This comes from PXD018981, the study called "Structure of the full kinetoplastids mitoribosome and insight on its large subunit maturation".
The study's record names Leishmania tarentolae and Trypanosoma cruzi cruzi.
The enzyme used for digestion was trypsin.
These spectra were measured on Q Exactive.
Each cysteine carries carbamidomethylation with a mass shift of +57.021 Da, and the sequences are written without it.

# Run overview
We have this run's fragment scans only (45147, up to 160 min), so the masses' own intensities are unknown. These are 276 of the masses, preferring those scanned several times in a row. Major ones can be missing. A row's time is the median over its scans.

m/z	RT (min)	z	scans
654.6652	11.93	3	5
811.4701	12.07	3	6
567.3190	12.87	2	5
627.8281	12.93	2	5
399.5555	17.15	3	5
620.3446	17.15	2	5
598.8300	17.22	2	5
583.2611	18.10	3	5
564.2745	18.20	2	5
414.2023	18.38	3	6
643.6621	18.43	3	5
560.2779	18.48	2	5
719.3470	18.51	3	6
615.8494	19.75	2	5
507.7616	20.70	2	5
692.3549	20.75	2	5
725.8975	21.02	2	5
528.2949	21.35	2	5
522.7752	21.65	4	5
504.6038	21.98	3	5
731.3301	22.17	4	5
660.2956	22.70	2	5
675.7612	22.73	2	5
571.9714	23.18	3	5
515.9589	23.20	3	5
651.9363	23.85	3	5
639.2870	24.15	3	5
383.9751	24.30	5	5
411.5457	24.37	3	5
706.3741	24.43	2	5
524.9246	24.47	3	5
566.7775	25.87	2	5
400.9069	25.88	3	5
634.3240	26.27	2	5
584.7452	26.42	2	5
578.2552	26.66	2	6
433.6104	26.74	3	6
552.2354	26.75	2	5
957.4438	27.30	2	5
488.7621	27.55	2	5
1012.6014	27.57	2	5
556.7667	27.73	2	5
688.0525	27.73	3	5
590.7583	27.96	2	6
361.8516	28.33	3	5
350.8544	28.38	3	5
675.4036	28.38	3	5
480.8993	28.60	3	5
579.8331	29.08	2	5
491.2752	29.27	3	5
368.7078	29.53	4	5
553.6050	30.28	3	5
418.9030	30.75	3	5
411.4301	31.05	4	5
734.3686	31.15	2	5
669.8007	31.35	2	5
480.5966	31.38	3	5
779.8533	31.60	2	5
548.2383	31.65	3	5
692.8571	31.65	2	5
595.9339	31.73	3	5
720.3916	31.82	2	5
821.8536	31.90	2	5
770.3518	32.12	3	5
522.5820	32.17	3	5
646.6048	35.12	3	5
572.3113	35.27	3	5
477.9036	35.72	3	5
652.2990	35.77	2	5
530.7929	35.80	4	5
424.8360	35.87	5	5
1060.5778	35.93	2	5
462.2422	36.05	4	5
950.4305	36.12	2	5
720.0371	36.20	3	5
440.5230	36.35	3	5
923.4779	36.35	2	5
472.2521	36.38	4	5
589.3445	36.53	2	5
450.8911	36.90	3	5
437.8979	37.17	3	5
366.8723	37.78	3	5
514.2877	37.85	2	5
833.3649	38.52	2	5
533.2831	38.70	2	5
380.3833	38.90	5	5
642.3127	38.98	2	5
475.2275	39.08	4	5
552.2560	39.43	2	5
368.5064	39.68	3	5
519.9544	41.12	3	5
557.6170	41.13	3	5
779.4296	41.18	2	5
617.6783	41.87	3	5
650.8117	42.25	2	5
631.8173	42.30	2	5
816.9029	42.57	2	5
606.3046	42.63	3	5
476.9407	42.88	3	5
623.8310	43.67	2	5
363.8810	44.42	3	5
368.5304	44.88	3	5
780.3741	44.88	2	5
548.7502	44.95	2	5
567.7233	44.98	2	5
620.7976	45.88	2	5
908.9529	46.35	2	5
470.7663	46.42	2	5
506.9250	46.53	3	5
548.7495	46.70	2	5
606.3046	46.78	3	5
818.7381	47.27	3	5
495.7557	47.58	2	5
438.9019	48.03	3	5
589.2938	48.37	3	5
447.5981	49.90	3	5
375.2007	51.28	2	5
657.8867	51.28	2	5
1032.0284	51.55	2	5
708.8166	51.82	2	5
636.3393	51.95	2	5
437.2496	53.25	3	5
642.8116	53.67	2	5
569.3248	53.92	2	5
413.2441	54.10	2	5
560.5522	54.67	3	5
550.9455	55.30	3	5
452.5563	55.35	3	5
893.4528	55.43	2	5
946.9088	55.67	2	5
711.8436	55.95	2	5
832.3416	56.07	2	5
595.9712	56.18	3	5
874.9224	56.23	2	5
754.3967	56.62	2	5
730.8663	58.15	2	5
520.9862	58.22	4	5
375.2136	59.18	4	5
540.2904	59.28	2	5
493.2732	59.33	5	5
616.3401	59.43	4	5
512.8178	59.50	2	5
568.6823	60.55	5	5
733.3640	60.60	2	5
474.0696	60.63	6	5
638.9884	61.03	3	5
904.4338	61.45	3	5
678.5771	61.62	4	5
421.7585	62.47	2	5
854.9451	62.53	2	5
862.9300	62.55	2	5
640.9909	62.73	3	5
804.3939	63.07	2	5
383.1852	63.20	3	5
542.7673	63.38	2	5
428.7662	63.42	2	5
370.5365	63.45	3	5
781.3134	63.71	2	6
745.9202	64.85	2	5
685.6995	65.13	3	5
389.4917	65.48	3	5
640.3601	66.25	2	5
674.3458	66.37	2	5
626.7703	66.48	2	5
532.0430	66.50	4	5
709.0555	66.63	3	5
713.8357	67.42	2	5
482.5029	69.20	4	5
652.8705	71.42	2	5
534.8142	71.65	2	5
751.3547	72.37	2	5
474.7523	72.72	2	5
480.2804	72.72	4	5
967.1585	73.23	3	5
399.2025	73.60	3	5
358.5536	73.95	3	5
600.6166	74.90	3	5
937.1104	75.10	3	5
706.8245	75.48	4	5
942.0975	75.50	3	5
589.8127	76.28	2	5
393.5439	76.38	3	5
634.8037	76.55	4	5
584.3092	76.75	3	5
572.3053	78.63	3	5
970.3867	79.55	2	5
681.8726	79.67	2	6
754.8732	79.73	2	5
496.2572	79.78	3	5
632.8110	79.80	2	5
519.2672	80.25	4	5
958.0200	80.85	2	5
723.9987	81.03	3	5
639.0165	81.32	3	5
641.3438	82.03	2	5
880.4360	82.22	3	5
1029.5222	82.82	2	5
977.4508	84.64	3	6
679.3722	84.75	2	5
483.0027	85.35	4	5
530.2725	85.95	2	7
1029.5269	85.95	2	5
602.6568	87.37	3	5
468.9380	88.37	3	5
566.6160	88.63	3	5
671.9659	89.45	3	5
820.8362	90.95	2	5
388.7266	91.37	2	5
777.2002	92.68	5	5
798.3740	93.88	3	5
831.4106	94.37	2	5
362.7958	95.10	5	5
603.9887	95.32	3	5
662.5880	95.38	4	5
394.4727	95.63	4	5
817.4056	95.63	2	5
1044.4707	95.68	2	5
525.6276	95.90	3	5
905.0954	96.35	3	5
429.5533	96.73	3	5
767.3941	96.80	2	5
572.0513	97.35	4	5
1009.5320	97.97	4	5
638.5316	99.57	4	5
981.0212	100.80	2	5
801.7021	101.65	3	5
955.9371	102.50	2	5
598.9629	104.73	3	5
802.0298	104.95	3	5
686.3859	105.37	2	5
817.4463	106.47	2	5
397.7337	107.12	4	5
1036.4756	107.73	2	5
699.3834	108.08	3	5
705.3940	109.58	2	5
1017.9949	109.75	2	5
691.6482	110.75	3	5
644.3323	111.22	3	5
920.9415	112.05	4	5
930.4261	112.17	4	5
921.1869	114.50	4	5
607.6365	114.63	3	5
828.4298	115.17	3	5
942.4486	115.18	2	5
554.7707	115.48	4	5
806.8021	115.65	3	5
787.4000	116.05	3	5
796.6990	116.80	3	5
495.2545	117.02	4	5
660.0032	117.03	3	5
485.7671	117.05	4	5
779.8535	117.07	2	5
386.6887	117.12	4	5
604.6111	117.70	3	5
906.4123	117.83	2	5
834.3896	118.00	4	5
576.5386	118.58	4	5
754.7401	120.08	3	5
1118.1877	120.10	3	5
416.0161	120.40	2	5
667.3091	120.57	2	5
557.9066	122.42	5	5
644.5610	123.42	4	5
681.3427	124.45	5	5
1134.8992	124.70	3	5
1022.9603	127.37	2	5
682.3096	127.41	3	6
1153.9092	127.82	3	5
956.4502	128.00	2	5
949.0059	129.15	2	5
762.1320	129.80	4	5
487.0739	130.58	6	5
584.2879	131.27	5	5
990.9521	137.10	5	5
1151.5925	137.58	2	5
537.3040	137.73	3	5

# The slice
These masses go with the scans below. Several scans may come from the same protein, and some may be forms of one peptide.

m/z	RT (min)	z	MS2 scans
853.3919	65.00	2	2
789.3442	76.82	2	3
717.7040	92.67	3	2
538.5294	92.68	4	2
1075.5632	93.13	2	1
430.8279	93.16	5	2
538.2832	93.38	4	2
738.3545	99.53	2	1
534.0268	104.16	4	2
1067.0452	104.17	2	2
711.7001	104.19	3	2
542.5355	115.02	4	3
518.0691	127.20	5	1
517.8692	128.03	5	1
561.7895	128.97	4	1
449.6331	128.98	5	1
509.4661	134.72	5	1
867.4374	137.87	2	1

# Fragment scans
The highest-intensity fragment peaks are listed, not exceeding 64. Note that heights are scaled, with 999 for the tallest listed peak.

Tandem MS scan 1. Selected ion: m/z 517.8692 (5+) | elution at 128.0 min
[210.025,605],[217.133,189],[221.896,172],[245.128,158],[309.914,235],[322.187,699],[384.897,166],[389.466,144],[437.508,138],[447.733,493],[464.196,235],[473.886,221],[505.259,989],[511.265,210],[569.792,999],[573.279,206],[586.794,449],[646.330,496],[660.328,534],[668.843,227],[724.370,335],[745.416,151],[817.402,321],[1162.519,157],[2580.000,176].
Ranked matches: {"NARGERPLDYFKPFPGFRDFR": 0.90}
Source protein: Uncharacterized protein (C3747_136g108, A0A2V2W9E3, Trypanosoma cruzi)
What each peak is:
[210.025,605] "n/a",[217.133,189] "int. PF-CO",[221.896,172] "n/a",[245.128,158] "int. PF",[309.914,235] "n/a",[322.187,699] "y2",[384.897,166] "n/a",[389.466,144] "n/a",[437.508,138] "n/a",[447.733,493] "y7(2+)",[464.196,235] "n/a",[473.886,221] "n/a",[505.259,989] "b9(2+)",[511.265,210] "n/a",[569.792,999] "y9(2+)",[573.279,206] "int. PGFRD",[586.794,449] "b10(2+)",[646.330,496] "n/a",[660.328,534] "b11(2+)",[668.843,227] "n/a",[724.370,335] "b12(2+)",[745.416,151] "n/a",[817.402,321] "n/a",[1162.519,157] "n/a",[2580.000,176] "n/a".

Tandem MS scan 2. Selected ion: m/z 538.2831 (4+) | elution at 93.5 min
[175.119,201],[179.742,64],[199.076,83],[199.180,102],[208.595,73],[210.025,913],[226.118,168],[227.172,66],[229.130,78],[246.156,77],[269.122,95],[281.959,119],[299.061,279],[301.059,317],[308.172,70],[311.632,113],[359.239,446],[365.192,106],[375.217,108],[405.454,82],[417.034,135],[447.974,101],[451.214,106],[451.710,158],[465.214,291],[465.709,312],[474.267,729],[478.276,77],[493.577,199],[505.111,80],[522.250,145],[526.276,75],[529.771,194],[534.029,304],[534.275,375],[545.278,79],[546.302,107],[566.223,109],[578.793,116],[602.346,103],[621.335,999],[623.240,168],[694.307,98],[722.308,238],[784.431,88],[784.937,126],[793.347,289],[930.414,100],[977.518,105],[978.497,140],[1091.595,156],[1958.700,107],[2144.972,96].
Ranked matches: {"QDTTHGVAHLLNNKFDIAR": 0.99}
Source protein: Uncharacterized protein (C3747_136g108, A0A2V2W9E3, Trypanosoma cruzi)
What each peak is:
[175.119,201] "y1",[179.742,64] "n/a",[199.076,83] "n/a",[199.180,102] "n/a",[208.595,73] "n/a",[210.025,913] "n/a",[226.118,168] "n/a",[227.172,66] "n/a",[229.130,78] "y2-NH3",[246.156,77] "y2",[269.122,95] "n/a",[281.959,119] "n/a",[299.061,279] "n/a",[301.059,317] "n/a",[308.172,70] "int. VAH",[311.632,113] "b6-H2O(2+)",[359.239,446] "y3",[365.192,106] "int. HGVA",[375.217,108] "y6(2+)",[405.454,82] "n/a",[417.034,135] "n/a",[447.974,101] "n/a",[451.214,106] "n/a",[451.710,158] "n/a",[465.214,291] "b9-H2O(2+)",[465.709,312] "b9-NH3(2+)",[474.267,729] "y4",[478.276,77] "int. HLLN",[493.577,199] "n/a",[505.111,80] "n/a",[522.250,145] "b10-NH3(2+)",[526.276,75] "n/a",[529.771,194] "n/a",[534.029,304] "precursor-NH3(4+)",[534.275,375] "precursor-NH3(4+) isotope",[545.278,79] "n/a",[546.302,107] "n/a",[566.223,109] "b5-NH3",[578.793,116] "b11-NH3(2+)",[602.346,103] "y10(2+)",[621.335,999] "y5",[623.240,168] "b6-NH3",[694.307,98] "n/a",[722.308,238] "b7-NH3",[784.431,88] "y14(2+)",[784.937,126] "y14(2+) isotope",[793.347,289] "b8-NH3",[930.414,100] "b9-NH3",[977.518,105] "y8",[978.497,140] "n/a",[1091.595,156] "n/a",[1958.700,107] "n/a",[2144.972,96] "n/a".

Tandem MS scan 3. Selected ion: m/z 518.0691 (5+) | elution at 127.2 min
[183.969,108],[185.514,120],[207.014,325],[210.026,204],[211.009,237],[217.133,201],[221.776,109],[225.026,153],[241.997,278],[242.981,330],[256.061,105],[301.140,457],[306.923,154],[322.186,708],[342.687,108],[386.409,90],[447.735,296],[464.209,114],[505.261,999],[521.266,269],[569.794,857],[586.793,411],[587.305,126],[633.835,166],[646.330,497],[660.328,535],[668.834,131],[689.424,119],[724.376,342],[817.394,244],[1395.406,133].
Ranked matches: {"NARGERPLDYFKPFPGFRDFR as its M+1 isotope": 0.90}
Source protein: Uncharacterized protein (C3747_136g108, A0A2V2W9E3, Trypanosoma cruzi)
What each peak is:
[183.969,108] "n/a",[185.514,120] "n/a",[207.014,325] "n/a",[210.026,204] "n/a",[211.009,237] "n/a",[217.133,201] "n/a",[221.776,109] "n/a",[225.026,153] "n/a",[241.997,278] "n/a",[242.981,330] "n/a",[256.061,105] "n/a",[301.140,457] "n/a",[306.923,154] "n/a",[322.186,708] "y2",[342.687,108] "n/a",[386.409,90] "n/a",[447.735,296] "y7(2+)",[464.209,114] "n/a",[505.261,999] "b9(2+)",[521.266,269] "y8(2+)",[569.794,857] "y9(2+)",[586.793,411] "b10(2+)",[587.305,126] "n/a",[633.835,166] "y10(2+)",[646.330,497] "n/a",[660.328,535] "b11(2+)",[668.834,131] "n/a",[689.424,119] "n/a",[724.376,342] "b12(2+)",[817.394,244] "n/a",[1395.406,133] "n/a".

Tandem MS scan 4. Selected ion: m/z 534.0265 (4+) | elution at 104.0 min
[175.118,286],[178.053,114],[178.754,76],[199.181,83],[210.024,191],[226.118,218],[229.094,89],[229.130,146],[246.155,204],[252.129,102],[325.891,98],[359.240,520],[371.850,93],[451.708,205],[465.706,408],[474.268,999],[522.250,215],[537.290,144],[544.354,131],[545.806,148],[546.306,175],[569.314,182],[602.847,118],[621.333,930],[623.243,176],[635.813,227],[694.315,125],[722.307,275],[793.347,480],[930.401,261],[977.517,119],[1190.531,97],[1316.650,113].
Relative to scan 2, this peptide measures about 17.03 Da lighter. The peaks in common include that scan's y1, y2, y3, y4, y5 and y8.
Ranked matches: {"[-17.0265]-QDTTHGVAHLLNNKFDIAR": 0.99}
Source protein: Uncharacterized protein (C3747_136g108, A0A2V2W9E3, Trypanosoma cruzi)
What each peak is:
[175.118,286] "y1",[178.053,114] "n/a",[178.754,76] "n/a",[199.181,83] "n/a",[210.024,191] "n/a",[226.118,218] "n/a",[229.094,89] "int. NN",[229.130,146] "y2-NH3",[246.155,204] "y2",[252.129,102] "n/a",[325.891,98] "n/a",[359.240,520] "y3",[371.850,93] "n/a",[451.708,205] "n/a",[465.706,408] "b9(2+)",[474.268,999] "y4",[522.250,215] "b10(2+)",[537.290,144] "y9-NH3(2+)",[544.354,131] "n/a",[545.806,148] "y9(2+)",[546.306,175] "y9(2+) isotope",[569.314,182] "n/a",[602.847,118] "n/a",[621.333,930] "y5",[623.243,176] "b6",[635.813,227] "b12(2+)",[694.315,125] "a7",[722.307,275] "b7",[793.347,480] "b8",[930.401,261] "b9",[977.517,119] "y8",[1190.531,97] "n/a",[1316.650,113] "n/a".

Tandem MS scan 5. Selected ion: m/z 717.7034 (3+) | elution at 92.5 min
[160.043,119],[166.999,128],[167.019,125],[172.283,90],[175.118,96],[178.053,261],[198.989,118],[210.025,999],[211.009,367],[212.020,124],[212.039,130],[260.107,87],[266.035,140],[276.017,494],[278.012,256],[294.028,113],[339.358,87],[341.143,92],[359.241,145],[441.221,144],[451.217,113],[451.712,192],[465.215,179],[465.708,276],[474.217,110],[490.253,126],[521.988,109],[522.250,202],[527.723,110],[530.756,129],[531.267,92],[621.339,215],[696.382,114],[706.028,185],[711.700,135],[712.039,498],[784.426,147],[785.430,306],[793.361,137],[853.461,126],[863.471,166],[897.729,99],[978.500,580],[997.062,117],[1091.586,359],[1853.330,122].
Relative to scan 2, the neutral mass is about 0.99 Da heavier. Shared peaks include scan 2's y1, y3 and y5. Moved by the same mass: scan 2's y8 to 978.50.
Ranked matches: {"QDTTHGVAHLLN[+0.9840]NKFDIAR": 0.90}
Source protein: Uncharacterized protein (C3747_136g108, A0A2V2W9E3, Trypanosoma cruzi)
What each peak is:
[160.043,119] "n/a",[166.999,128] "n/a",[167.019,125] "n/a",[172.283,90] "n/a",[175.118,96] "y1",[178.053,261] "n/a",[198.989,118] "n/a",[210.025,999] "n/a",[211.009,367] "n/a",[212.020,124] "n/a",[212.039,130] "n/a",[260.107,87] "n/a",[266.035,140] "n/a",[276.017,494] "n/a",[278.012,256] "n/a",[294.028,113] "n/a",[339.358,87] "n/a",[341.143,92] "n/a",[359.241,145] "y3",[441.221,144] "n/a",[451.217,113] "n/a",[451.712,192] "n/a",[465.215,179] "b9-H2O(2+)",[465.708,276] "b9-NH3(2+)",[474.217,110] "b9(2+)",[490.253,126] "n/a",[521.988,109] "n/a",[522.250,202] "b10-NH3(2+)",[527.723,110] "n/a",[530.756,129] "b10(2+)",[531.267,92] "n/a",[621.339,215] "y5",[696.382,114] "n/a",[706.028,185] "n/a",[711.700,135] "precursor-H2O(3+)",[712.039,498] "precursor-NH3(3+)",[784.426,147] "n/a",[785.430,306] "n/a",[793.361,137] "b8-NH3",[853.461,126] "y15(2+)",[863.471,166] "y7",[897.729,99] "n/a",[978.500,580] "y8",[997.062,117] "n/a",[1091.586,359] "y9",[1853.330,122] "n/a".

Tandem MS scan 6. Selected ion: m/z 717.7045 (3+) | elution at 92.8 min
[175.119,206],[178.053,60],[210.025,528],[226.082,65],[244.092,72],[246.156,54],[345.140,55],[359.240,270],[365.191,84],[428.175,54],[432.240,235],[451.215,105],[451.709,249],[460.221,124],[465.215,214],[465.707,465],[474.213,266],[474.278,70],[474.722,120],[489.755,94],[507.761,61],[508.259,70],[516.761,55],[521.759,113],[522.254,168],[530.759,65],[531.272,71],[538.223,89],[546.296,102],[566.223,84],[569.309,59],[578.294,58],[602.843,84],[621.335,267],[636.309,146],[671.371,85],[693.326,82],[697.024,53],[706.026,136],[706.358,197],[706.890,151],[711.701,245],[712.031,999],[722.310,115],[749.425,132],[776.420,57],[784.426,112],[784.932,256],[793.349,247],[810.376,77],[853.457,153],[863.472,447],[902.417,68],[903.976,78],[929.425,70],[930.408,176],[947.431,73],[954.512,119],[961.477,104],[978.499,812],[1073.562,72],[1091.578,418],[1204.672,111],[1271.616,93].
Same precursor as scan 5 and at about the same time. Recurring here: that scan's b10(2+), y1, y3, y5, y7, y8, y9 and y15(2+).
Ranked matches: {"QDTTHGVAHLLN[+0.9840]NKFDIAR": 0.99}
Source protein: Uncharacterized protein (C3747_136g108, A0A2V2W9E3, Trypanosoma cruzi)
What each peak is:
[175.119,206] "y1",[178.053,60] "n/a",[210.025,528] "n/a",[226.082,65] "b2-H2O",[244.092,72] "b2",[246.156,54] "y2",[345.140,55] "b3",[359.240,270] "y3",[365.191,84] "int. HGVA",[428.175,54] "b4-H2O",[432.240,235] "y7(2+)",[451.215,105] "n/a",[451.709,249] "n/a",[460.221,124] "n/a",[465.215,214] "b9-H2O(2+)",[465.707,465] "b9-NH3(2+)",[474.213,266] "b9(2+)",[474.278,70] "n/a",[474.722,120] "n/a",[489.755,94] "y8(2+)",[507.761,61] "n/a",[508.259,70] "n/a",[516.761,55] "n/a",[521.759,113] "b10-H2O(2+)",[522.254,168] "b10-NH3(2+)",[530.759,65] "b10(2+)",[531.272,71] "n/a",[538.223,89] "n/a",[546.296,102] "y9(2+)",[566.223,84] "b5-NH3",[569.309,59] "n/a",[578.294,58] "b11-H2O(2+)",[602.843,84] "y10(2+)",[621.335,267] "y5",[636.309,146] "b12-NH3(2+)",[671.371,85] "y11(2+)",[693.326,82] "b13-NH3(2+)",[697.024,53] "n/a",[706.026,136] "n/a",[706.358,197] "n/a",[706.890,151] "y12(2+)",[711.701,245] "precursor-H2O(3+)",[712.031,999] "precursor-NH3(3+)",[722.310,115] "b7-NH3",[749.425,132] "y6",[776.420,57] "y14-NH3(2+)",[784.426,112] "n/a",[784.932,256] "y14(2+)",[793.349,247] "b8-NH3",[810.376,77] "b8",[853.457,153] "y15(2+)",[863.472,447] "y7",[902.417,68] "n/a",[903.976,78] "y16(2+)",[929.425,70] "b9-H2O",[930.408,176] "b9-NH3",[947.431,73] "b9",[954.512,119] "y17(2+)",[961.477,104] "y8-NH3",[978.499,812] "y8",[1073.562,72] "y9-H2O",[1091.578,418] "y9",[1204.672,111] "y10",[1271.616,93] "b12-NH3".

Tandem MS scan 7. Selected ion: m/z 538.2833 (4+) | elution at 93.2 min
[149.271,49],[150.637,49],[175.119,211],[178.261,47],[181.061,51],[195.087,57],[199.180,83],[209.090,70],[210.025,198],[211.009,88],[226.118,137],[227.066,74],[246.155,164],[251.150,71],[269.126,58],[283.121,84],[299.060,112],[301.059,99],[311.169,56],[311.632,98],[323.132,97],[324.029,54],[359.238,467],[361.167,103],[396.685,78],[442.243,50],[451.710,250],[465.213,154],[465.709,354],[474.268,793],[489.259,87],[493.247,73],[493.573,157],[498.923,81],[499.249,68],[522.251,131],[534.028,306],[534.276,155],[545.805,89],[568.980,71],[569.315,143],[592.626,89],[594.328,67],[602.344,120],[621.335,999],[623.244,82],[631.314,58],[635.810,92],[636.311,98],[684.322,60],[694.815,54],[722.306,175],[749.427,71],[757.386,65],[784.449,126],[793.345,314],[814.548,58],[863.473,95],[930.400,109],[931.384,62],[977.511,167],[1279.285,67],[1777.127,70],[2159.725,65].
Same precursor as scan 2 and at about the same time. The peaks in common include that scan's y1, y2, y3, y4, y5, y8, y10(2+) and y14(2+).
Ranked matches: {"QDTTHGVAHLLNNKFDIAR": 0.99}
Source protein: Uncharacterized protein (C3747_136g108, A0A2V2W9E3, Trypanosoma cruzi)
What each peak is:
[149.271,49] "n/a",[150.637,49] "n/a",[175.119,211] "y1",[178.261,47] "n/a",[181.061,51] "n/a",[195.087,57] "int. HG",[199.180,83] "n/a",[209.090,70] "n/a",[210.025,198] "n/a",[211.009,88] "n/a",[226.118,137] "n/a",[227.066,74] "b2-NH3",[246.155,164] "y2",[251.150,71] "int. HL",[269.126,58] "n/a",[283.121,84] "b5-H2O(2+)",[299.060,112] "n/a",[301.059,99] "n/a",[311.169,56] "y5(2+)",[311.632,98] "b6-H2O(2+)",[323.132,97] "n/a",[324.029,54] "n/a",[359.238,467] "y3",[361.167,103] "b7-H2O(2+)",[396.685,78] "b8-H2O(2+)",[442.243,50] "n/a",[451.710,250] "n/a",[465.213,154] "b9-H2O(2+)",[465.709,354] "b9-NH3(2+)",[474.268,793] "y4",[489.259,87] "y8(2+)",[493.247,73] "n/a",[493.573,157] "n/a",[498.923,81] "n/a",[499.249,68] "n/a",[522.251,131] "b10-NH3(2+)",[534.028,306] "precursor-NH3(4+)",[534.276,155] "precursor-NH3(4+) isotope",[545.805,89] "y9(2+)",[568.980,71] "y15(3+)",[569.315,143] "y15(3+) isotope",[592.626,89] "n/a",[594.328,67] "n/a",[602.344,120] "y10(2+)",[621.335,999] "y5",[623.244,82] "b6-NH3",[631.314,58] "n/a",[635.810,92] "b12-NH3(2+)",[636.311,98] "b12-NH3(2+) isotope",[684.322,60] "n/a",[694.815,54] "n/a",[722.306,175] "b7-NH3",[749.427,71] "y6",[757.386,65] "n/a",[784.449,126] "y14(2+)",[793.345,314] "b8-NH3",[814.548,58] "n/a",[863.473,95] "y7",[930.400,109] "b9-NH3",[931.384,62] "n/a",[977.511,167] "y8",[1279.285,67] "n/a",[1777.127,70] "n/a",[2159.725,65] "n/a".

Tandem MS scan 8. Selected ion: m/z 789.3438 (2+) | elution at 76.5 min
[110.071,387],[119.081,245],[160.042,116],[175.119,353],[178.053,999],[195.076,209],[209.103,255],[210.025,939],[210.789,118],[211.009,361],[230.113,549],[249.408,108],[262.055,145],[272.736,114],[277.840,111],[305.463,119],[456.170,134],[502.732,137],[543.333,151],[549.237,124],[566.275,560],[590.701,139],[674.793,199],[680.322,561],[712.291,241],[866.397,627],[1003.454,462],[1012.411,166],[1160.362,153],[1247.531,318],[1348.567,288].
Ranked matches: {"TQTDEHWNPYMR": 0.99}
Source protein: Uncharacterized protein (C3747_136g108, A0A2V2W9E3, Trypanosoma cruzi)
What each peak is:
[110.071,387] "immonium H",[119.081,245] "n/a",[160.042,116] "n/a",[175.119,353] "y1",[178.053,999] "n/a",[195.076,209] "n/a",[209.103,255] "n/a",[210.025,939] "n/a",[210.789,118] "n/a",[211.009,361] "n/a",[230.113,549] "b2",[249.408,108] "n/a",[262.055,145] "n/a",[272.736,114] "n/a",[277.840,111] "n/a",[305.463,119] "n/a",[456.170,134] "n/a",[502.732,137] "n/a",[543.333,151] "n/a",[549.237,124] "n/a",[566.275,560] "y4",[590.701,139] "n/a",[674.793,199] "y10(2+)",[680.322,561] "y5",[712.291,241] "b6",[866.397,627] "y6",[1003.454,462] "y7",[1012.411,166] "b8",[1160.362,153] "n/a",[1247.531,318] "y9",[1348.567,288] "y10".

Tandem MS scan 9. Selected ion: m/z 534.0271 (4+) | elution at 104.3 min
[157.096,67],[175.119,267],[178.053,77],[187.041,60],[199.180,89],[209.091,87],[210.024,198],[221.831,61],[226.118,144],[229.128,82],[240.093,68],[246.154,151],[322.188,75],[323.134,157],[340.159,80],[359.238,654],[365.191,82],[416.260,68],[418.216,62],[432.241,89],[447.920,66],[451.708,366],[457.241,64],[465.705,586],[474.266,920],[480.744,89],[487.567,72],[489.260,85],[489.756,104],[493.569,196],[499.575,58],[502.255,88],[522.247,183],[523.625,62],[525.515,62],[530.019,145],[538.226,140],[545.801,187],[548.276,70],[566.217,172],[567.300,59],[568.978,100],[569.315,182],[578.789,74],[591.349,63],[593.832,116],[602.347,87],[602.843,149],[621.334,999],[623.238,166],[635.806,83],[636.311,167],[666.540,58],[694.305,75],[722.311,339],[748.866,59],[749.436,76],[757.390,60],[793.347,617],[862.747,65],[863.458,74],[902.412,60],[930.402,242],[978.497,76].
The same precursor as scan 4 and at about the same time. The peaks in common include scan 4's b10(2+), b12(2+), y1, y2, y3, y4, y5 and y9(2+).
Ranked matches: {"[-17.0265]-QDTTHGVAHLLNNKFDIAR": 0.99}
Source protein: Uncharacterized protein (C3747_136g108, A0A2V2W9E3, Trypanosoma cruzi)
What each peak is:
[157.096,67] "int. GV",[175.119,267] "y1",[178.053,77] "n/a",[187.041,60] "n/a",[199.180,89] "n/a",[209.091,87] "n/a",[210.024,198] "n/a",[221.831,61] "n/a",[226.118,144] "n/a",[229.128,82] "y2-NH3",[240.093,68] "n/a",[246.154,151] "y2",[322.188,75] "int. AHL",[323.134,157] "n/a",[340.159,80] "int. TTH",[359.238,654] "y3",[365.191,82] "int. HGVA",[416.260,68] "n/a",[418.216,62] "n/a",[432.241,89] "y7(2+)",[447.920,66] "n/a",[451.708,366] "n/a",[457.241,64] "y4-NH3",[465.705,586] "b9(2+)",[474.266,920] "y4",[480.744,89] "y8-NH3(2+)",[487.567,72] "n/a",[489.260,85] "y8(2+)",[489.756,104] "n/a",[493.569,196] "n/a",[499.575,58] "n/a",[502.255,88] "n/a",[522.247,183] "b10(2+)",[523.625,62] "n/a",[525.515,62] "n/a",[530.019,145] "n/a",[538.226,140] "a5",[545.801,187] "y9(2+)",[548.276,70] "n/a",[566.217,172] "b5",[567.300,59] "n/a",[568.978,100] "y15(3+)",[569.315,182] "y15(3+) isotope",[578.789,74] "b11(2+)",[591.349,63] "n/a",[593.832,116] "y10-NH3(2+)",[602.347,87] "y10(2+)",[602.843,149] "n/a",[621.334,999] "y5",[623.238,166] "b6",[635.806,83] "b12(2+)",[636.311,167] "n/a",[666.540,58] "n/a",[694.305,75] "n/a",[722.311,339] "b7",[748.866,59] "n/a",[749.436,76] "y6",[757.390,60] "n/a",[793.347,617] "b8",[862.747,65] "n/a",[863.458,74] "y7",[902.412,60] "a9",[930.402,242] "b9",[978.497,76] "n/a".

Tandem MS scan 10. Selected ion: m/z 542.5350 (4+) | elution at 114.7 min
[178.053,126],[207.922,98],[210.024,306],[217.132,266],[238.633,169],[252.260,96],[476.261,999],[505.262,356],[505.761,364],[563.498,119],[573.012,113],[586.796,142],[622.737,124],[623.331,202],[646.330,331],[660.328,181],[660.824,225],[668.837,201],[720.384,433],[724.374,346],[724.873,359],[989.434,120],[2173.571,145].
Relative to scan 1, the neutral mass is about 418.20 Da lighter. The peaks in common include scan 1's b9(2+), b10(2+), b11(2+) and b12(2+). Shifted by that mass, divided by the ion's charge: that scan's y7(2+) to 238.63 (y4(2+) here).
Ranked matches: {"NARGERPLDYFKPFPGFR": 0.90}
Source protein: Uncharacterized protein (C3747_136g108, A0A2V2W9E3, Trypanosoma cruzi)
What each peak is:
[178.053,126] "n/a",[207.922,98] "n/a",[210.024,306] "n/a",[217.132,266] "n/a",[238.633,169] "y4(2+)",[252.260,96] "n/a",[476.261,999] "y4",[505.262,356] "b9(2+)",[505.761,364] "b9(2+) isotope",[563.498,119] "n/a",[573.012,113] "n/a",[586.796,142] "b10(2+)",[622.737,124] "n/a",[623.331,202] "y5",[646.330,331] "n/a",[660.328,181] "b11(2+)",[660.824,225] "b11(2+) isotope",[668.837,201] "n/a",[720.384,433] "y6",[724.374,346] "b12(2+)",[724.873,359] "b12(2+) isotope",[989.434,120] "n/a",[2173.571,145] "n/a".

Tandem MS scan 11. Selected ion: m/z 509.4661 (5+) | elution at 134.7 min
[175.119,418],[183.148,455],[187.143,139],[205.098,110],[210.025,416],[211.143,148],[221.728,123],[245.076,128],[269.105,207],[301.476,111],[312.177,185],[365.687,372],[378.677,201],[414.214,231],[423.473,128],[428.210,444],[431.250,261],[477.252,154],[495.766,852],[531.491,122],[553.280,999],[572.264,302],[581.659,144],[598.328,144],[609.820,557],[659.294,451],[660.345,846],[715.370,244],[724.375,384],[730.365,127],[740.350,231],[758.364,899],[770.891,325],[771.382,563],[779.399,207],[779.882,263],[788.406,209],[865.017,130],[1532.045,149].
Ranked matches: {"SVMHFGVPIQQTIDEFVFRHR": 0.99}
Source protein: Uncharacterized protein (C3747_136g108, A0A2V2W9E3, Trypanosoma cruzi)
What each peak is:
[175.119,418] "y1",[183.148,455] "int. PI-CO",[187.143,139] "n/a",[205.098,110] "int. FG",[210.025,416] "n/a",[211.143,148] "int. PI",[221.728,123] "n/a",[245.076,128] "int. DE",[269.105,207] "int. MH",[301.476,111] "n/a",[312.177,185] "y2",[365.687,372] "n/a",[378.677,201] "n/a",[414.214,231] "n/a",[423.473,128] "n/a",[428.210,444] "b8(2+)",[431.250,261] "y6(2+)",[477.252,154] "n/a",[495.766,852] "y7(2+)",[531.491,122] "n/a",[553.280,999] "y8(2+)",[572.264,302] "n/a",[581.659,144] "n/a",[598.328,144] "n/a",[609.820,557] "y9(2+)",[659.294,451] "b6",[660.345,846] "y10(2+)",[715.370,244] "y11-H2O(2+)",[724.375,384] "y11(2+)",[730.365,127] "a7",[740.350,231] "b7-H2O",[758.364,899] "b7",[770.891,325] "n/a",[771.382,563] "n/a",[779.399,207] "y12-H2O(2+)",[779.882,263] "y12-NH3(2+)",[788.406,209] "y12(2+)",[865.017,130] "n/a",[1532.045,149] "n/a".

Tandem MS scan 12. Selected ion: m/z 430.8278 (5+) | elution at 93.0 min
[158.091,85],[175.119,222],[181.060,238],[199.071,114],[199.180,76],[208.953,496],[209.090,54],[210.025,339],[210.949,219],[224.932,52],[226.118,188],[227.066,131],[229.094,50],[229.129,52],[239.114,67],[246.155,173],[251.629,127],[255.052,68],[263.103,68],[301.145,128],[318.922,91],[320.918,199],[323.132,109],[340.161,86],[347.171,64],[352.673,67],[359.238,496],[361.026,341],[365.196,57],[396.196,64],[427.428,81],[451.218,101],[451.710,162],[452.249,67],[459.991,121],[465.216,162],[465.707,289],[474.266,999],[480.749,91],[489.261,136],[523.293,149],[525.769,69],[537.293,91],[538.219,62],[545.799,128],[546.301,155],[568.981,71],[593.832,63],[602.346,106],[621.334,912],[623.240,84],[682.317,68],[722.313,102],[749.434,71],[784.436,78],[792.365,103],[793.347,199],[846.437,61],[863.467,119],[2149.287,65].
Same neutral mass as scan 2, in a different charge state. Recurring here: that scan's y1, y2, y3, y4, y5, y10(2+) and y14(2+).
Ranked matches: {"QDTTHGVAHLLNNKFDIAR": 0.99}
Source protein: Uncharacterized protein (C3747_136g108, A0A2V2W9E3, Trypanosoma cruzi)
What each peak is:
[158.091,85] "y1-NH3",[175.119,222] "y1",[181.060,238] "n/a",[199.071,114] "n/a",[199.180,76] "n/a",[208.953,496] "n/a",[209.090,54] "n/a",[210.025,339] "n/a",[210.949,219] "n/a",[224.932,52] "n/a",[226.118,188] "n/a",[227.066,131] "b2-NH3",[229.094,50] "int. NN",[229.129,52] "y2-NH3",[239.114,67] "int. TH",[246.155,173] "y2",[251.629,127] "n/a",[255.052,68] "n/a",[263.103,68] "int. FD",[301.145,128] "n/a",[318.922,91] "n/a",[320.918,199] "n/a",[323.132,109] "n/a",[340.161,86] "int. TTH",[347.171,64] "n/a",[352.673,67] "n/a",[359.238,496] "y3",[361.026,341] "n/a",[365.196,57] "n/a",[396.196,64] "n/a",[427.428,81] "n/a",[451.218,101] "n/a",[451.710,162] "n/a",[452.249,67] "n/a",[459.991,121] "n/a",[465.216,162] "b9-H2O(2+)",[465.707,289] "b9-NH3(2+)",[474.266,999] "y4",[480.749,91] "y8-NH3(2+)",[489.261,136] "y8(2+)",[523.293,149] "y14(3+)",[525.769,69] "n/a",[537.293,91] "y9-NH3(2+)",[538.219,62] "n/a",[545.799,128] "y9(2+)",[546.301,155] "y9(2+) isotope",[568.981,71] "y15(3+)",[593.832,63] "y10-NH3(2+)",[602.346,106] "y10(2+)",[621.334,912] "y5",[623.240,84] "b6-NH3",[682.317,68] "n/a",[722.313,102] "b7-NH3",[749.434,71] "y6",[784.436,78] "y14(2+)",[792.365,103] "b8-H2O",[793.347,199] "b8-NH3",[846.437,61] "y7-NH3",[863.467,119] "y7",[2149.287,65] "n/a".

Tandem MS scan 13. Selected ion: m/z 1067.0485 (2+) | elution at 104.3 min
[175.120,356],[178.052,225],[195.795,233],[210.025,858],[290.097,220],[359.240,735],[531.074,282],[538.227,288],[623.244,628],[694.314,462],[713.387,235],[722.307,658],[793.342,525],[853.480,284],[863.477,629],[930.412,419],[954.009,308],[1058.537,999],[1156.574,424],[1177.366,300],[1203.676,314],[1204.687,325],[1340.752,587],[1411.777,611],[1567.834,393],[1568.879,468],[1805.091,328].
Same neutral mass as scan 9, in a different charge state and at about the same time. Shared peaks include scan 9's b6, b7, b8, b9, y1, y3 and y7.
Ranked matches: {"[-17.0265]-QDTTHGVAHLLNNKFDIAR": 0.99}
Source protein: Uncharacterized protein (C3747_136g108, A0A2V2W9E3, Trypanosoma cruzi)
What each peak is:
[175.120,356] "y1",[178.052,225] "n/a",[195.795,233] "n/a",[210.025,858] "n/a",[290.097,220] "n/a",[359.240,735] "y3",[531.074,282] "n/a",[538.227,288] "n/a",[623.244,628] "b6",[694.314,462] "a7",[713.387,235] "n/a",[722.307,658] "b7",[793.342,525] "b8",[853.480,284] "n/a",[863.477,629] "y7",[930.412,419] "b9",[954.009,308] "y17(2+)",[1058.537,999] "precursor-NH3(2+)",[1156.574,424] "b11",[1177.366,300] "n/a",[1203.676,314] "y10",[1204.687,325] "y10 isotope",[1340.752,587] "y11",[1411.777,611] "y12",[1567.834,393] "n/a",[1568.879,468] "n/a",[1805.091,328] "n/a".

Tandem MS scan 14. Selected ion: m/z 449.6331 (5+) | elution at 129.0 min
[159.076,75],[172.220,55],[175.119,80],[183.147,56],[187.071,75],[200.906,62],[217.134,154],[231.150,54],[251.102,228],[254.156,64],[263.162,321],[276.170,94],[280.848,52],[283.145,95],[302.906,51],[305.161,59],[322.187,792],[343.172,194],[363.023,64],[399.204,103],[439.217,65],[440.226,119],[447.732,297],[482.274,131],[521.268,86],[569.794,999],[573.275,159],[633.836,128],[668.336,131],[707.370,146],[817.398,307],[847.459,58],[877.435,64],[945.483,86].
Against scan 1, this peptide measures about 341.18 Da lighter. Shared peaks include scan 1's y2, y7(2+) and y9(2+).
Ranked matches: {"GERPLDYFKPFPGFRDFR": 0.99}
Source protein: Uncharacterized protein (C3747_136g108, A0A2V2W9E3, Trypanosoma cruzi)
What each peak is:
[159.076,75] "a2",[172.220,55] "n/a",[175.119,80] "y1",[183.147,56] "n/a",[187.071,75] "b2",[200.906,62] "n/a",[217.134,154] "n/a",[231.150,54] "n/a",[251.102,228] "n/a",[254.156,64] "n/a",[263.162,321] "n/a",[276.170,94] "int. FK",[280.848,52] "n/a",[283.145,95] "n/a",[302.906,51] "n/a",[305.161,59] "y2-NH3",[322.187,792] "y2",[343.172,194] "b3",[363.023,64] "n/a",[399.204,103] "y6(2+)",[439.217,65] "y7-NH3(2+)",[440.226,119] "b4",[447.732,297] "y7(2+)",[482.274,131] "int. RPLD",[521.268,86] "y8(2+)",[569.794,999] "y9(2+)",[573.275,159] "int. PGFRD",[633.836,128] "y10(2+)",[668.336,131] "b6",[707.370,146] "y11(2+)",[817.398,307] "n/a",[847.459,58] "n/a",[877.435,64] "y7-NH3",[945.483,86] "n/a".

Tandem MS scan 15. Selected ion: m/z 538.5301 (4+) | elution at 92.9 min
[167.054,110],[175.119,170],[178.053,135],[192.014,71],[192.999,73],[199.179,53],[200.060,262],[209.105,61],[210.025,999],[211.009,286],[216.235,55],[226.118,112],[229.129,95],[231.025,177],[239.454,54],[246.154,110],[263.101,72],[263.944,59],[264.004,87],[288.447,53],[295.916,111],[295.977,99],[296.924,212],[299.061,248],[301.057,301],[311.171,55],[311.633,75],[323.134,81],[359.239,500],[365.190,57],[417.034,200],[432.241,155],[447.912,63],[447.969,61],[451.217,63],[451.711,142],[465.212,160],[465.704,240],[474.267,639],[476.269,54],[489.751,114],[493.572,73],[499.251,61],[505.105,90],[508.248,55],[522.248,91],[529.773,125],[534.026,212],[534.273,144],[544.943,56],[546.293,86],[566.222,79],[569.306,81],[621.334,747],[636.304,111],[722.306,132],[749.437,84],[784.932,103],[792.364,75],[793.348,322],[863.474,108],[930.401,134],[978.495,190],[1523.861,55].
The same neutral mass as scan 6, at another charge and at about the same time. Shared peaks include that scan's y5, y6, y7, y7(2+), y8, y8(2+), y9(2+) and y14(2+).
Ranked matches: {"QDTTHGVAHLLN[+0.9840]NKFDIAR": 0.98}
Source protein: Uncharacterized protein (C3747_136g108, A0A2V2W9E3, Trypanosoma cruzi)
What each peak is:
[167.054,110] "n/a",[175.119,170] "y1",[178.053,135] "n/a",[192.014,71] "n/a",[192.999,73] "n/a",[199.179,53] "n/a",[200.060,262] "n/a",[209.105,61] "int. AH",[210.025,999] "n/a",[211.009,286] "n/a",[216.235,55] "n/a",[226.118,112] "n/a",[229.129,95] "y2-NH3",[231.025,177] "n/a",[239.454,54] "n/a",[246.154,110] "y2",[263.101,72] "int. FD",[263.944,59] "n/a",[264.004,87] "n/a",[288.447,53] "n/a",[295.916,111] "n/a",[295.977,99] "n/a",[296.924,212] "n/a",[299.061,248] "n/a",[301.057,301] "n/a",[311.171,55] "y5(2+)",[311.633,75] "b6-H2O(2+)",[323.134,81] "n/a",[359.239,500] "y3",[365.190,57] "int. HGVA",[417.034,200] "n/a",[432.241,155] "y7(2+)",[447.912,63] "y11(3+)",[447.969,61] "n/a",[451.217,63] "n/a",[451.711,142] "n/a",[465.212,160] "b9-H2O(2+)",[465.704,240] "b9-NH3(2+)",[474.267,639] "y4",[476.269,54] "n/a",[489.751,114] "y8(2+)",[493.572,73] "n/a",[499.251,61] "n/a",[505.105,90] "n/a",[508.248,55] "n/a",[522.248,91] "b10-NH3(2+)",[529.773,125] "n/a",[534.026,212] "precursor-H2O(4+)",[534.273,144] "precursor-NH3(4+)",[544.943,56] "n/a",[546.293,86] "y9(2+)",[566.222,79] "b5-NH3",[569.306,81] "y15(3+)",[621.334,747] "y5",[636.304,111] "b12-NH3(2+)",[722.306,132] "b7-NH3",[749.437,84] "y6",[784.932,103] "y14(2+)",[792.364,75] "b8-H2O",[793.348,322] "b8-NH3",[863.474,108] "y7",[930.401,134] "b9-NH3",[978.495,190] "y8",[1523.861,55] "n/a".

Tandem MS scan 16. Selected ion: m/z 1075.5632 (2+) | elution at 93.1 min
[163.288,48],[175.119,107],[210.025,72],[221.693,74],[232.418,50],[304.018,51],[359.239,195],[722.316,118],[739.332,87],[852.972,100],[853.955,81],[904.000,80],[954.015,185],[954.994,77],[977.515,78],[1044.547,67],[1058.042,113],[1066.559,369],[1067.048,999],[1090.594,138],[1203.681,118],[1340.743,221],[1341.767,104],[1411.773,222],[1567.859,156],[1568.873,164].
Same neutral mass as scan 7, in a different charge state and at about the same time. Shared peaks include that scan's y1, y3 and y8.
Ranked matches: {"QDTTHGVAHLLNNKFDIAR": 0.99}
Source protein: Uncharacterized protein (C3747_136g108, A0A2V2W9E3, Trypanosoma cruzi)
What each peak is:
[163.288,48] "n/a",[175.119,107] "y1",[210.025,72] "n/a",[221.693,74] "n/a",[232.418,50] "n/a",[304.018,51] "n/a",[359.239,195] "y3",[722.316,118] "b7-NH3",[739.332,87] "b7",[852.972,100] "y15(2+)",[853.955,81] "n/a",[904.000,80] "n/a",[954.015,185] "y17(2+)",[954.994,77] "n/a",[977.515,78] "y8",[1044.547,67] "n/a",[1058.042,113] "n/a",[1066.559,369] "precursor-H2O(2+)",[1067.048,999] "precursor-NH3(2+)",[1090.594,138] "y9",[1203.681,118] "y10",[1340.743,221] "y11",[1341.767,104] "n/a",[1411.773,222] "y12",[1567.859,156] "y14",[1568.873,164] "y14 isotope".

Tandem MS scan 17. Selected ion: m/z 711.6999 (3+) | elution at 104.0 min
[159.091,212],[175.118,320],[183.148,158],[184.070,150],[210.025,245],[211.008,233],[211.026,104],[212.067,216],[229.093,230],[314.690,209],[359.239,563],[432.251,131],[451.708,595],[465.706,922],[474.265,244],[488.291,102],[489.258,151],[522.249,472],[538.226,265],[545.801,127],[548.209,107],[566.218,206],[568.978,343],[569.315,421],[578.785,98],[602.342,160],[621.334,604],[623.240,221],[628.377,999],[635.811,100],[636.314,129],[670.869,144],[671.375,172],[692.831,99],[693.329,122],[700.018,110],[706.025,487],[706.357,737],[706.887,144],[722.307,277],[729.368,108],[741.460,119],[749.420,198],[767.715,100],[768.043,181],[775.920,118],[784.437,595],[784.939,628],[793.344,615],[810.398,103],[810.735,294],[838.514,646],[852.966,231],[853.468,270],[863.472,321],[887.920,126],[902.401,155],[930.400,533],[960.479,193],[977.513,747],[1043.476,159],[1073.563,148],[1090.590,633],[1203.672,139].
The same neutral mass as scan 4, in a different charge state and at about the same time. Recurring here: that scan's b10(2+), b12(2+), y1, y3, y4, y5, y8 and y9(2+).
Ranked matches: {"[-17.0265]-QDTTHGVAHLLNNKFDIAR": 0.99}
Source protein: Uncharacterized protein (C3747_136g108, A0A2V2W9E3, Trypanosoma cruzi)
What each peak is:
[159.091,212] "n/a",[175.118,320] "y1",[183.148,158] "n/a",[184.070,150] "n/a",[210.025,245] "n/a",[211.008,233] "n/a",[211.026,104] "n/a",[212.067,216] "n/a",[229.093,230] "int. NN",[314.690,209] "n/a",[359.239,563] "y3",[432.251,131] "n/a",[451.708,595] "n/a",[465.706,922] "b9(2+)",[474.265,244] "y4",[488.291,102] "n/a",[489.258,151] "y8(2+)",[522.249,472] "b10(2+)",[538.226,265] "a5",[545.801,127] "y9(2+)",[548.209,107] "b5-H2O",[566.218,206] "b5",[568.978,343] "n/a",[569.315,421] "n/a",[578.785,98] "b11(2+)",[602.342,160] "y10(2+)",[621.334,604] "y5",[623.240,221] "b6",[628.377,999] "n/a",[635.811,100] "b12(2+)",[636.314,129] "b12(2+) isotope",[670.869,144] "y11(2+)",[671.375,172] "y11(2+) isotope",[692.831,99] "b13(2+)",[693.329,122] "b13(2+) isotope",[700.018,110] "n/a",[706.025,487] "precursor-NH3(3+)",[706.357,737] "precursor-NH3(3+) isotope",[706.887,144] "n/a",[722.307,277] "b7",[729.368,108] "n/a",[741.460,119] "n/a",[749.420,198] "y6",[767.715,100] "n/a",[768.043,181] "n/a",[775.920,118] "y14-NH3(2+)",[784.437,595] "y14(2+)",[784.939,628] "y14(2+) isotope",[793.344,615] "b8",[810.398,103] "n/a",[810.735,294] "n/a",[838.514,646] "n/a",[852.966,231] "y15(2+)",[853.468,270] "y15(2+) isotope",[863.472,321] "y7",[887.920,126] "b16(2+)",[902.401,155] "n/a",[930.400,533] "b9",[960.479,193] "y8-NH3",[977.513,747] "y8",[1043.476,159] "b10",[1073.563,148] "y9-NH3",[1090.590,633] "y9",[1203.672,139] "y10".

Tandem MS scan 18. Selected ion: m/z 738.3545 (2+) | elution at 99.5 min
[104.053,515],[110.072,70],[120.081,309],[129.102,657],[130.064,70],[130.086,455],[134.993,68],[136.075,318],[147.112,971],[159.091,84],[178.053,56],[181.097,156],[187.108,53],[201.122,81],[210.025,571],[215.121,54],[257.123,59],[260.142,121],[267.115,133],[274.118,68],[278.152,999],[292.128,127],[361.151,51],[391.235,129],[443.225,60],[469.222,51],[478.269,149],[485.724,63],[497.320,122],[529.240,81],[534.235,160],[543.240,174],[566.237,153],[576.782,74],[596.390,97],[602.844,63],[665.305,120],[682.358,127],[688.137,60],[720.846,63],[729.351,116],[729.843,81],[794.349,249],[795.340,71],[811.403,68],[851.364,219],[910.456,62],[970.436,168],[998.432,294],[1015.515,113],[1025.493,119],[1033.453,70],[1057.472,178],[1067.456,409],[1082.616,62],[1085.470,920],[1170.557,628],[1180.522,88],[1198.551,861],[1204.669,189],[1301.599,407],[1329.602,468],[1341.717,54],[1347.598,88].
Ranked matches: {"MYRDVEGFSLMK": 0.99}
Source protein: Uncharacterized protein (C3747_136g108, A0A2V2W9E3, Trypanosoma cruzi)
What each peak is:
[104.053,515] "immonium M",[110.072,70] "n/a",[120.081,309] "immonium F",[129.102,657] "y1-H2O",[130.064,70] "n/a",[130.086,455] "y1-NH3",[134.993,68] "n/a",[136.075,318] "immonium Y",[147.112,971] "y1",[159.091,84] "n/a",[178.053,56] "n/a",[181.097,156] "n/a",[187.108,53] "n/a",[201.122,81] "int. SL",[210.025,571] "n/a",[215.121,54] "n/a",[257.123,59] "n/a",[260.142,121] "y2-H2O",[267.115,133] "a2",[274.118,68] "int. GFS-H2O",[278.152,999] "y2",[292.128,127] "int. GFS",[361.151,51] "n/a",[391.235,129] "y3",[443.225,60] "n/a",[469.222,51] "n/a",[478.269,149] "y4",[485.724,63] "n/a",[497.320,122] "n/a",[529.240,81] "n/a",[534.235,160] "b9-H2O(2+)",[543.240,174] "b9(2+)",[566.237,153] "b4",[576.782,74] "n/a",[596.390,97] "n/a",[602.844,63] "n/a",[665.305,120] "b5",[682.358,127] "y6",[688.137,60] "n/a",[720.846,63] "n/a",[729.351,116] "precursor-H2O(2+)",[729.843,81] "precursor-NH3(2+)",[794.349,249] "b6",[795.340,71] "n/a",[811.403,68] "y7",[851.364,219] "b7",[910.456,62] "n/a",[970.436,168] "a8",[998.432,294] "b8",[1015.515,113] "n/a",[1025.493,119] "y9",[1033.453,70] "n/a",[1057.472,178] "a9",[1067.456,409] "b9-H2O",[1082.616,62] "n/a",[1085.470,920] "b9",[1170.557,628] "a10",[1180.522,88] "n/a",[1198.551,861] "b10",[1204.669,189] "n/a",[1301.599,407] "a11",[1329.602,468] "b11",[1341.717,54] "n/a",[1347.598,88] "n/a".

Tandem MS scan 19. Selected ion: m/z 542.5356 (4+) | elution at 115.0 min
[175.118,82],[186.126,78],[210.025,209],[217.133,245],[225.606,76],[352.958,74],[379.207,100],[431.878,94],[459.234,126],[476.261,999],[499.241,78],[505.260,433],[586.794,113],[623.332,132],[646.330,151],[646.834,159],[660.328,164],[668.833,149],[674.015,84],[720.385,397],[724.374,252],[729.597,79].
Same precursor as scan 10 and at about the same time. Recurring here: that scan's b9(2+), b10(2+), b11(2+), b12(2+), y4, y5 and y6.
Ranked matches: {"NARGERPLDYFKPFPGFR": 0.90}
Source protein: Uncharacterized protein (C3747_136g108, A0A2V2W9E3, Trypanosoma cruzi)
What each peak is:
[175.118,82] "y1",[186.126,78] "n/a",[210.025,209] "n/a",[217.133,245] "n/a",[225.606,76] "n/a",[352.958,74] "n/a",[379.207,100] "y3",[431.878,94] "n/a",[459.234,126] "y4-NH3",[476.261,999] "y4",[499.241,78] "n/a",[505.260,433] "b9(2+)",[586.794,113] "b10(2+)",[623.332,132] "y5",[646.330,151] "n/a",[646.834,159] "n/a",[660.328,164] "b11(2+)",[668.833,149] "n/a",[674.015,84] "n/a",[720.385,397] "y6",[724.374,252] "b12(2+)",[729.597,79] "n/a".

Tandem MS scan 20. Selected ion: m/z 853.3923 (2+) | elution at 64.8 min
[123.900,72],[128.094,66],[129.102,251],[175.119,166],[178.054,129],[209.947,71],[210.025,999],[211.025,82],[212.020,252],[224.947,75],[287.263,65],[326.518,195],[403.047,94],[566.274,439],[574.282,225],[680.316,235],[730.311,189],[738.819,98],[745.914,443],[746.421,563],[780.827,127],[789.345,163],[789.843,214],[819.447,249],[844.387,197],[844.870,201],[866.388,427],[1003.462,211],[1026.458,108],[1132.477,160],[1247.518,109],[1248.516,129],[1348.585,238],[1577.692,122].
Compared with scan 8, this peptide measures about 128.10 Da heavier. The peaks in common include that scan's y1, y4, y5, y6, y7, y9 and y10.
Ranked matches: {"KTQTDEHWNPYMR": 0.99}
Source protein: Uncharacterized protein (C3747_136g108, A0A2V2W9E3, Trypanosoma cruzi)
What each peak is:
[123.900,72] "n/a",[128.094,66] "n/a",[129.102,251] "n/a",[175.119,166] "y1",[178.054,129] "n/a",[209.947,71] "n/a",[210.025,999] "n/a",[211.025,82] "n/a",[212.020,252] "n/a",[224.947,75] "n/a",[287.263,65] "n/a",[326.518,195] "n/a",[403.047,94] "n/a",[566.274,439] "y4",[574.282,225] "b5",[680.316,235] "y5",[730.311,189] "y11-NH3(2+)",[738.819,98] "y11(2+)",[745.914,443] "n/a",[746.421,563] "n/a",[780.827,127] "y12-NH3(2+)",[789.345,163] "y12(2+)",[789.843,214] "y12(2+) isotope",[819.447,249] "n/a",[844.387,197] "precursor-H2O(2+)",[844.870,201] "precursor-NH3(2+)",[866.388,427] "y6",[1003.462,211] "y7",[1026.458,108] "b8",[1132.477,160] "y8",[1247.518,109] "y9",[1248.516,129] "y9 isotope",[1348.585,238] "y10",[1577.692,122] "y12".

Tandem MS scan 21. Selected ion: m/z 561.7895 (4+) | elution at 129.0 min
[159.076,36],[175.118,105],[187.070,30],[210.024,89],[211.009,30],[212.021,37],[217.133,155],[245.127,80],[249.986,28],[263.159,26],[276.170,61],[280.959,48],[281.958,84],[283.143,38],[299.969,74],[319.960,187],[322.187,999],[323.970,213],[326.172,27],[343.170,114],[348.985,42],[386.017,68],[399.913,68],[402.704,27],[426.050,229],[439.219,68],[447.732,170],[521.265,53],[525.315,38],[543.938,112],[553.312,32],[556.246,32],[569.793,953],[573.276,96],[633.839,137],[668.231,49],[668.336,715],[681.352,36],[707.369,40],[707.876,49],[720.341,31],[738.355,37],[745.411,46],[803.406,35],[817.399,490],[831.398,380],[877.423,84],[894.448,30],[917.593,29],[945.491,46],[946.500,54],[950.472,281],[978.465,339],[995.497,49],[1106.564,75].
Same neutral mass as scan 14, at another charge and at about the same time. Recurring here: scan 14's b6, y1, y2, y7(2+), y8(2+), y9(2+), y10(2+) and y11(2+).
Ranked matches: {"GERPLDYFKPFPGFRDFR": 0.99}
Source protein: Uncharacterized protein (C3747_136g108, A0A2V2W9E3, Trypanosoma cruzi)
What each peak is:
[159.076,36] "a2",[175.118,105] "y1",[187.070,30] "b2",[210.024,89] "n/a",[211.009,30] "n/a",[212.021,37] "n/a",[217.133,155] "int. PF-CO",[245.127,80] "int. PF",[249.986,28] "n/a",[263.159,26] "n/a",[276.170,61] "int. FK",[280.959,48] "n/a",[281.958,84] "n/a",[283.143,38] "n/a",[299.969,74] "n/a",[319.960,187] "n/a",[322.187,999] "y2",[323.970,213] "n/a",[326.172,27] "int. PLD",[343.170,114] "b3",[348.985,42] "n/a",[386.017,68] "n/a",[399.913,68] "n/a",[402.704,27] "n/a",[426.050,229] "n/a",[439.219,68] "y7-NH3(2+)",[447.732,170] "y7(2+)",[521.265,53] "y8(2+)",[525.315,38] "a5",[543.938,112] "n/a",[553.312,32] "b5",[556.246,32] "n/a",[569.793,953] "y9(2+)",[573.276,96] "int. PGFRD",[633.839,137] "y10(2+)",[668.231,49] "n/a",[668.336,715] "b6",[681.352,36] "n/a",[707.369,40] "y11(2+)",[707.876,49] "y11(2+) isotope",[720.341,31] "int. PGFRDF",[738.355,37] "n/a",[745.411,46] "n/a",[803.406,35] "a7",[817.399,490] "b14-H2O(2+)",[831.398,380] "b7",[877.423,84] "y7-NH3",[894.448,30] "y7",[917.593,29] "n/a",[945.491,46] "n/a",[946.500,54] "n/a",[950.472,281] "a8",[978.465,339] "b8",[995.497,49] "n/a",[1106.564,75] "b9".

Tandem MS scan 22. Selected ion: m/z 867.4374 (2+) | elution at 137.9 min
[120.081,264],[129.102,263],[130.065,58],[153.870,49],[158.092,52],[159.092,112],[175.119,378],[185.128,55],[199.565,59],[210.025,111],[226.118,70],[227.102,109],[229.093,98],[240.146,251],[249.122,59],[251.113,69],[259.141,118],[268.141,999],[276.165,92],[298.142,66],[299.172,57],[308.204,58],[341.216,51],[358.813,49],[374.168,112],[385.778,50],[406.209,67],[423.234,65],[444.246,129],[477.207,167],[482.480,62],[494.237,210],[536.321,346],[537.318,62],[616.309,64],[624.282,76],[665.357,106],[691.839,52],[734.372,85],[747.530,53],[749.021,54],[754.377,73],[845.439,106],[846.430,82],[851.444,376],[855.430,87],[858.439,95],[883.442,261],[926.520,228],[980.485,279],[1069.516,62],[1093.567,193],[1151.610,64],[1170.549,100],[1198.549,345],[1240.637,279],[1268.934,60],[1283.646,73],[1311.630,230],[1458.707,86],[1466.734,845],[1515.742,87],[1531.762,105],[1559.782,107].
Ranked matches: {"[-17.0265]-QRPEFLEWELFTR": 0.99}
Source protein: Uncharacterized protein (C3747_136g108, A0A2V2W9E3, Trypanosoma cruzi)
What each peak is:
[120.081,264] "immonium F",[129.102,263] "n/a",[130.065,58] "n/a",[153.870,49] "n/a",[158.092,52] "y1-NH3",[159.092,112] "immonium W",[175.119,378] "y1",[185.128,55] "n/a",[199.565,59] "n/a",[210.025,111] "n/a",[226.118,70] "n/a",[227.102,109] "int. PE",[229.093,98] "n/a",[240.146,251] "a2",[249.122,59] "int. FT",[251.113,69] "b2-NH3",[259.141,118] "y2-NH3",[268.141,999] "b2",[276.165,92] "y2",[298.142,66] "n/a",[299.172,57] "n/a",[308.204,58] "n/a",[341.216,51] "n/a",[358.813,49] "n/a",[374.168,112] "n/a",[385.778,50] "n/a",[406.209,67] "y3-NH3",[423.234,65] "y3",[444.246,129] "n/a",[477.207,167] "b4-NH3",[482.480,62] "n/a",[494.237,210] "b4",[536.321,346] "y4",[537.318,62] "n/a",[616.309,64] "n/a",[624.282,76] "b5-NH3",[665.357,106] "y5",[691.839,52] "n/a",[734.372,85] "n/a",[747.530,53] "n/a",[749.021,54] "n/a",[754.377,73] "b6",[845.439,106] "n/a",[846.430,82] "n/a",[851.444,376] "y6",[855.430,87] "n/a",[858.439,95] "precursor-H2O(2+)",[883.442,261] "b7",[926.520,228] "n/a",[980.485,279] "y7",[1069.516,62] "b8",[1093.567,193] "y8",[1151.610,64] "n/a",[1170.549,100] "n/a",[1198.549,345] "b9",[1240.637,279] "y9",[1268.934,60] "n/a",[1283.646,73] "a10",[1311.630,230] "b10",[1458.707,86] "b11",[1466.734,845] "y11",[1515.742,87] "n/a",[1531.762,105] "a12",[1559.782,107] "b12".

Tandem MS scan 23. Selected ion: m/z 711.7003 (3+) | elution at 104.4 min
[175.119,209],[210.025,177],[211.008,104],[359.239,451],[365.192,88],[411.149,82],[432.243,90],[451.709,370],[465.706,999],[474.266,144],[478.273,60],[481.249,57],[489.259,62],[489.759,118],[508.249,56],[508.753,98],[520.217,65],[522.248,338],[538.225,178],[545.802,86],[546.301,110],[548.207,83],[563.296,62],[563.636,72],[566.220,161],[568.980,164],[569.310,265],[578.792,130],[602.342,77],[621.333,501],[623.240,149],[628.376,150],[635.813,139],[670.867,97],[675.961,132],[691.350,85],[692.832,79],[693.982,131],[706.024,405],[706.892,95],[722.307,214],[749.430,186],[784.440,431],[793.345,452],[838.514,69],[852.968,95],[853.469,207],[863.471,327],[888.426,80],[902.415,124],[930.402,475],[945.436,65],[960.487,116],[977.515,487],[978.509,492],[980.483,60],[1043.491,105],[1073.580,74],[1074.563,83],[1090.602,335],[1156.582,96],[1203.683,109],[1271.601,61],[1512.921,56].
Same neutral mass as scan 9, in a different charge state and at about the same time. Recurring here: that scan's y4, y5, y6, y7, y7(2+), y8(2+), y9(2+) and y10(2+).
Ranked matches: {"[-17.0265]-QDTTHGVAHLLNNKFDIAR": 0.99}
Source protein: Uncharacterized protein (C3747_136g108, A0A2V2W9E3, Trypanosoma cruzi)
What each peak is:
[175.119,209] "y1",[210.025,177] "n/a",[211.008,104] "n/a",[359.239,451] "y3",[365.192,88] "int. HGVA",[411.149,82] "b4-H2O",[432.243,90] "y7(2+)",[451.709,370] "n/a",[465.706,999] "b9(2+)",[474.266,144] "y4",[478.273,60] "int. HLLN",[481.249,57] "n/a",[489.259,62] "y8(2+)",[489.759,118] "n/a",[508.249,56] "n/a",[508.753,98] "n/a",[520.217,65] "n/a",[522.248,338] "b10(2+)",[538.225,178] "a5",[545.802,86] "y9(2+)",[546.301,110] "y9(2+) isotope",[548.207,83] "b5-H2O",[563.296,62] "n/a",[563.636,72] "n/a",[566.220,161] "b5",[568.980,164] "n/a",[569.310,265] "n/a",[578.792,130] "b11(2+)",[602.342,77] "y10(2+)",[621.333,501] "y5",[623.240,149] "b6",[628.376,150] "n/a",[635.813,139] "b12(2+)",[670.867,97] "y11(2+)",[675.961,132] "n/a",[691.350,85] "n/a",[692.832,79] "b13(2+)",[693.982,131] "n/a",[706.024,405] "precursor-NH3(3+)",[706.892,95] "n/a",[722.307,214] "b7",[749.430,186] "y6",[784.440,431] "y14(2+)",[793.345,452] "b8",[838.514,69] "n/a",[852.968,95] "y15(2+)",[853.469,207] "n/a",[863.471,327] "y7",[888.426,80] "n/a",[902.415,124] "a9",[930.402,475] "b9",[945.436,65] "n/a",[960.487,116] "y8-NH3",[977.515,487] "y8",[978.509,492] "y8 isotope",[980.483,60] "n/a",[1043.491,105] "b10",[1073.580,74] "y9-NH3",[1074.563,83] "n/a",[1090.602,335] "y9",[1156.582,96] "b11",[1203.683,109] "y10",[1271.601,61] "n/a",[1512.921,56] "n/a".

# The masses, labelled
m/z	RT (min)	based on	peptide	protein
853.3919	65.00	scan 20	KTQTDEHWNPYMR	Uncharacterized protein (A0A2V2W9E3)
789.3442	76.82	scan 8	TQTDEHWNPYMR	Uncharacterized protein (A0A2V2W9E3)
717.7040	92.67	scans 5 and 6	QDTTHGVAHLLN[+0.9840]NKFDIAR	Uncharacterized protein (A0A2V2W9E3)
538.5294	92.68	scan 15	QDTTHGVAHLLN[+0.9840]NKFDIAR	Uncharacterized protein (A0A2V2W9E3)
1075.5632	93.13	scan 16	QDTTHGVAHLLNNKFDIAR	Uncharacterized protein (A0A2V2W9E3)
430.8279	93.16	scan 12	QDTTHGVAHLLNNKFDIAR	Uncharacterized protein (A0A2V2W9E3)
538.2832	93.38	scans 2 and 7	QDTTHGVAHLLNNKFDIAR	Uncharacterized protein (A0A2V2W9E3)
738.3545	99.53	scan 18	MYRDVEGFSLMK	Uncharacterized protein (A0A2V2W9E3)
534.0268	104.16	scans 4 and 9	[-17.0265]-QDTTHGVAHLLNNKFDIAR	Uncharacterized protein (A0A2V2W9E3)
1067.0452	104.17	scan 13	[-17.0265]-QDTTHGVAHLLNNKFDIAR	Uncharacterized protein (A0A2V2W9E3)
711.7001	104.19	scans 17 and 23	[-17.0265]-QDTTHGVAHLLNNKFDIAR	Uncharacterized protein (A0A2V2W9E3)
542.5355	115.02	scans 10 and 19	NARGERPLDYFKPFPGFR	Uncharacterized protein (A0A2V2W9E3)
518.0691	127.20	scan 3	NARGERPLDYFKPFPGFRDFR as its M+1 isotope	Uncharacterized protein (A0A2V2W9E3)
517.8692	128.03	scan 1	NARGERPLDYFKPFPGFRDFR	Uncharacterized protein (A0A2V2W9E3)
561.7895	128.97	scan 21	GERPLDYFKPFPGFRDFR	Uncharacterized protein (A0A2V2W9E3)
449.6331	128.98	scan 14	GERPLDYFKPFPGFRDFR	Uncharacterized protein (A0A2V2W9E3)
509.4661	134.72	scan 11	SVMHFGVPIQQTIDEFVFRHR	Uncharacterized protein (A0A2V2W9E3)
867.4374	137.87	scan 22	[-17.0265]-QRPEFLEWELFTR	Uncharacterized protein (A0A2V2W9E3)

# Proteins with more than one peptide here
- Scans 1, 2, 3, 4, 5, 6, 7, 8, 9, 10, 11, 12, 13, 14, 15, 16, 17, 18, 19, 20, 21, 22 and 23: 9 peptides of Uncharacterized protein (C3747_136g108, A0A2V2W9E3, Trypanosoma cruzi). These scans cover residues 414-445, 461-502 and 506-530 of its 1175 residues.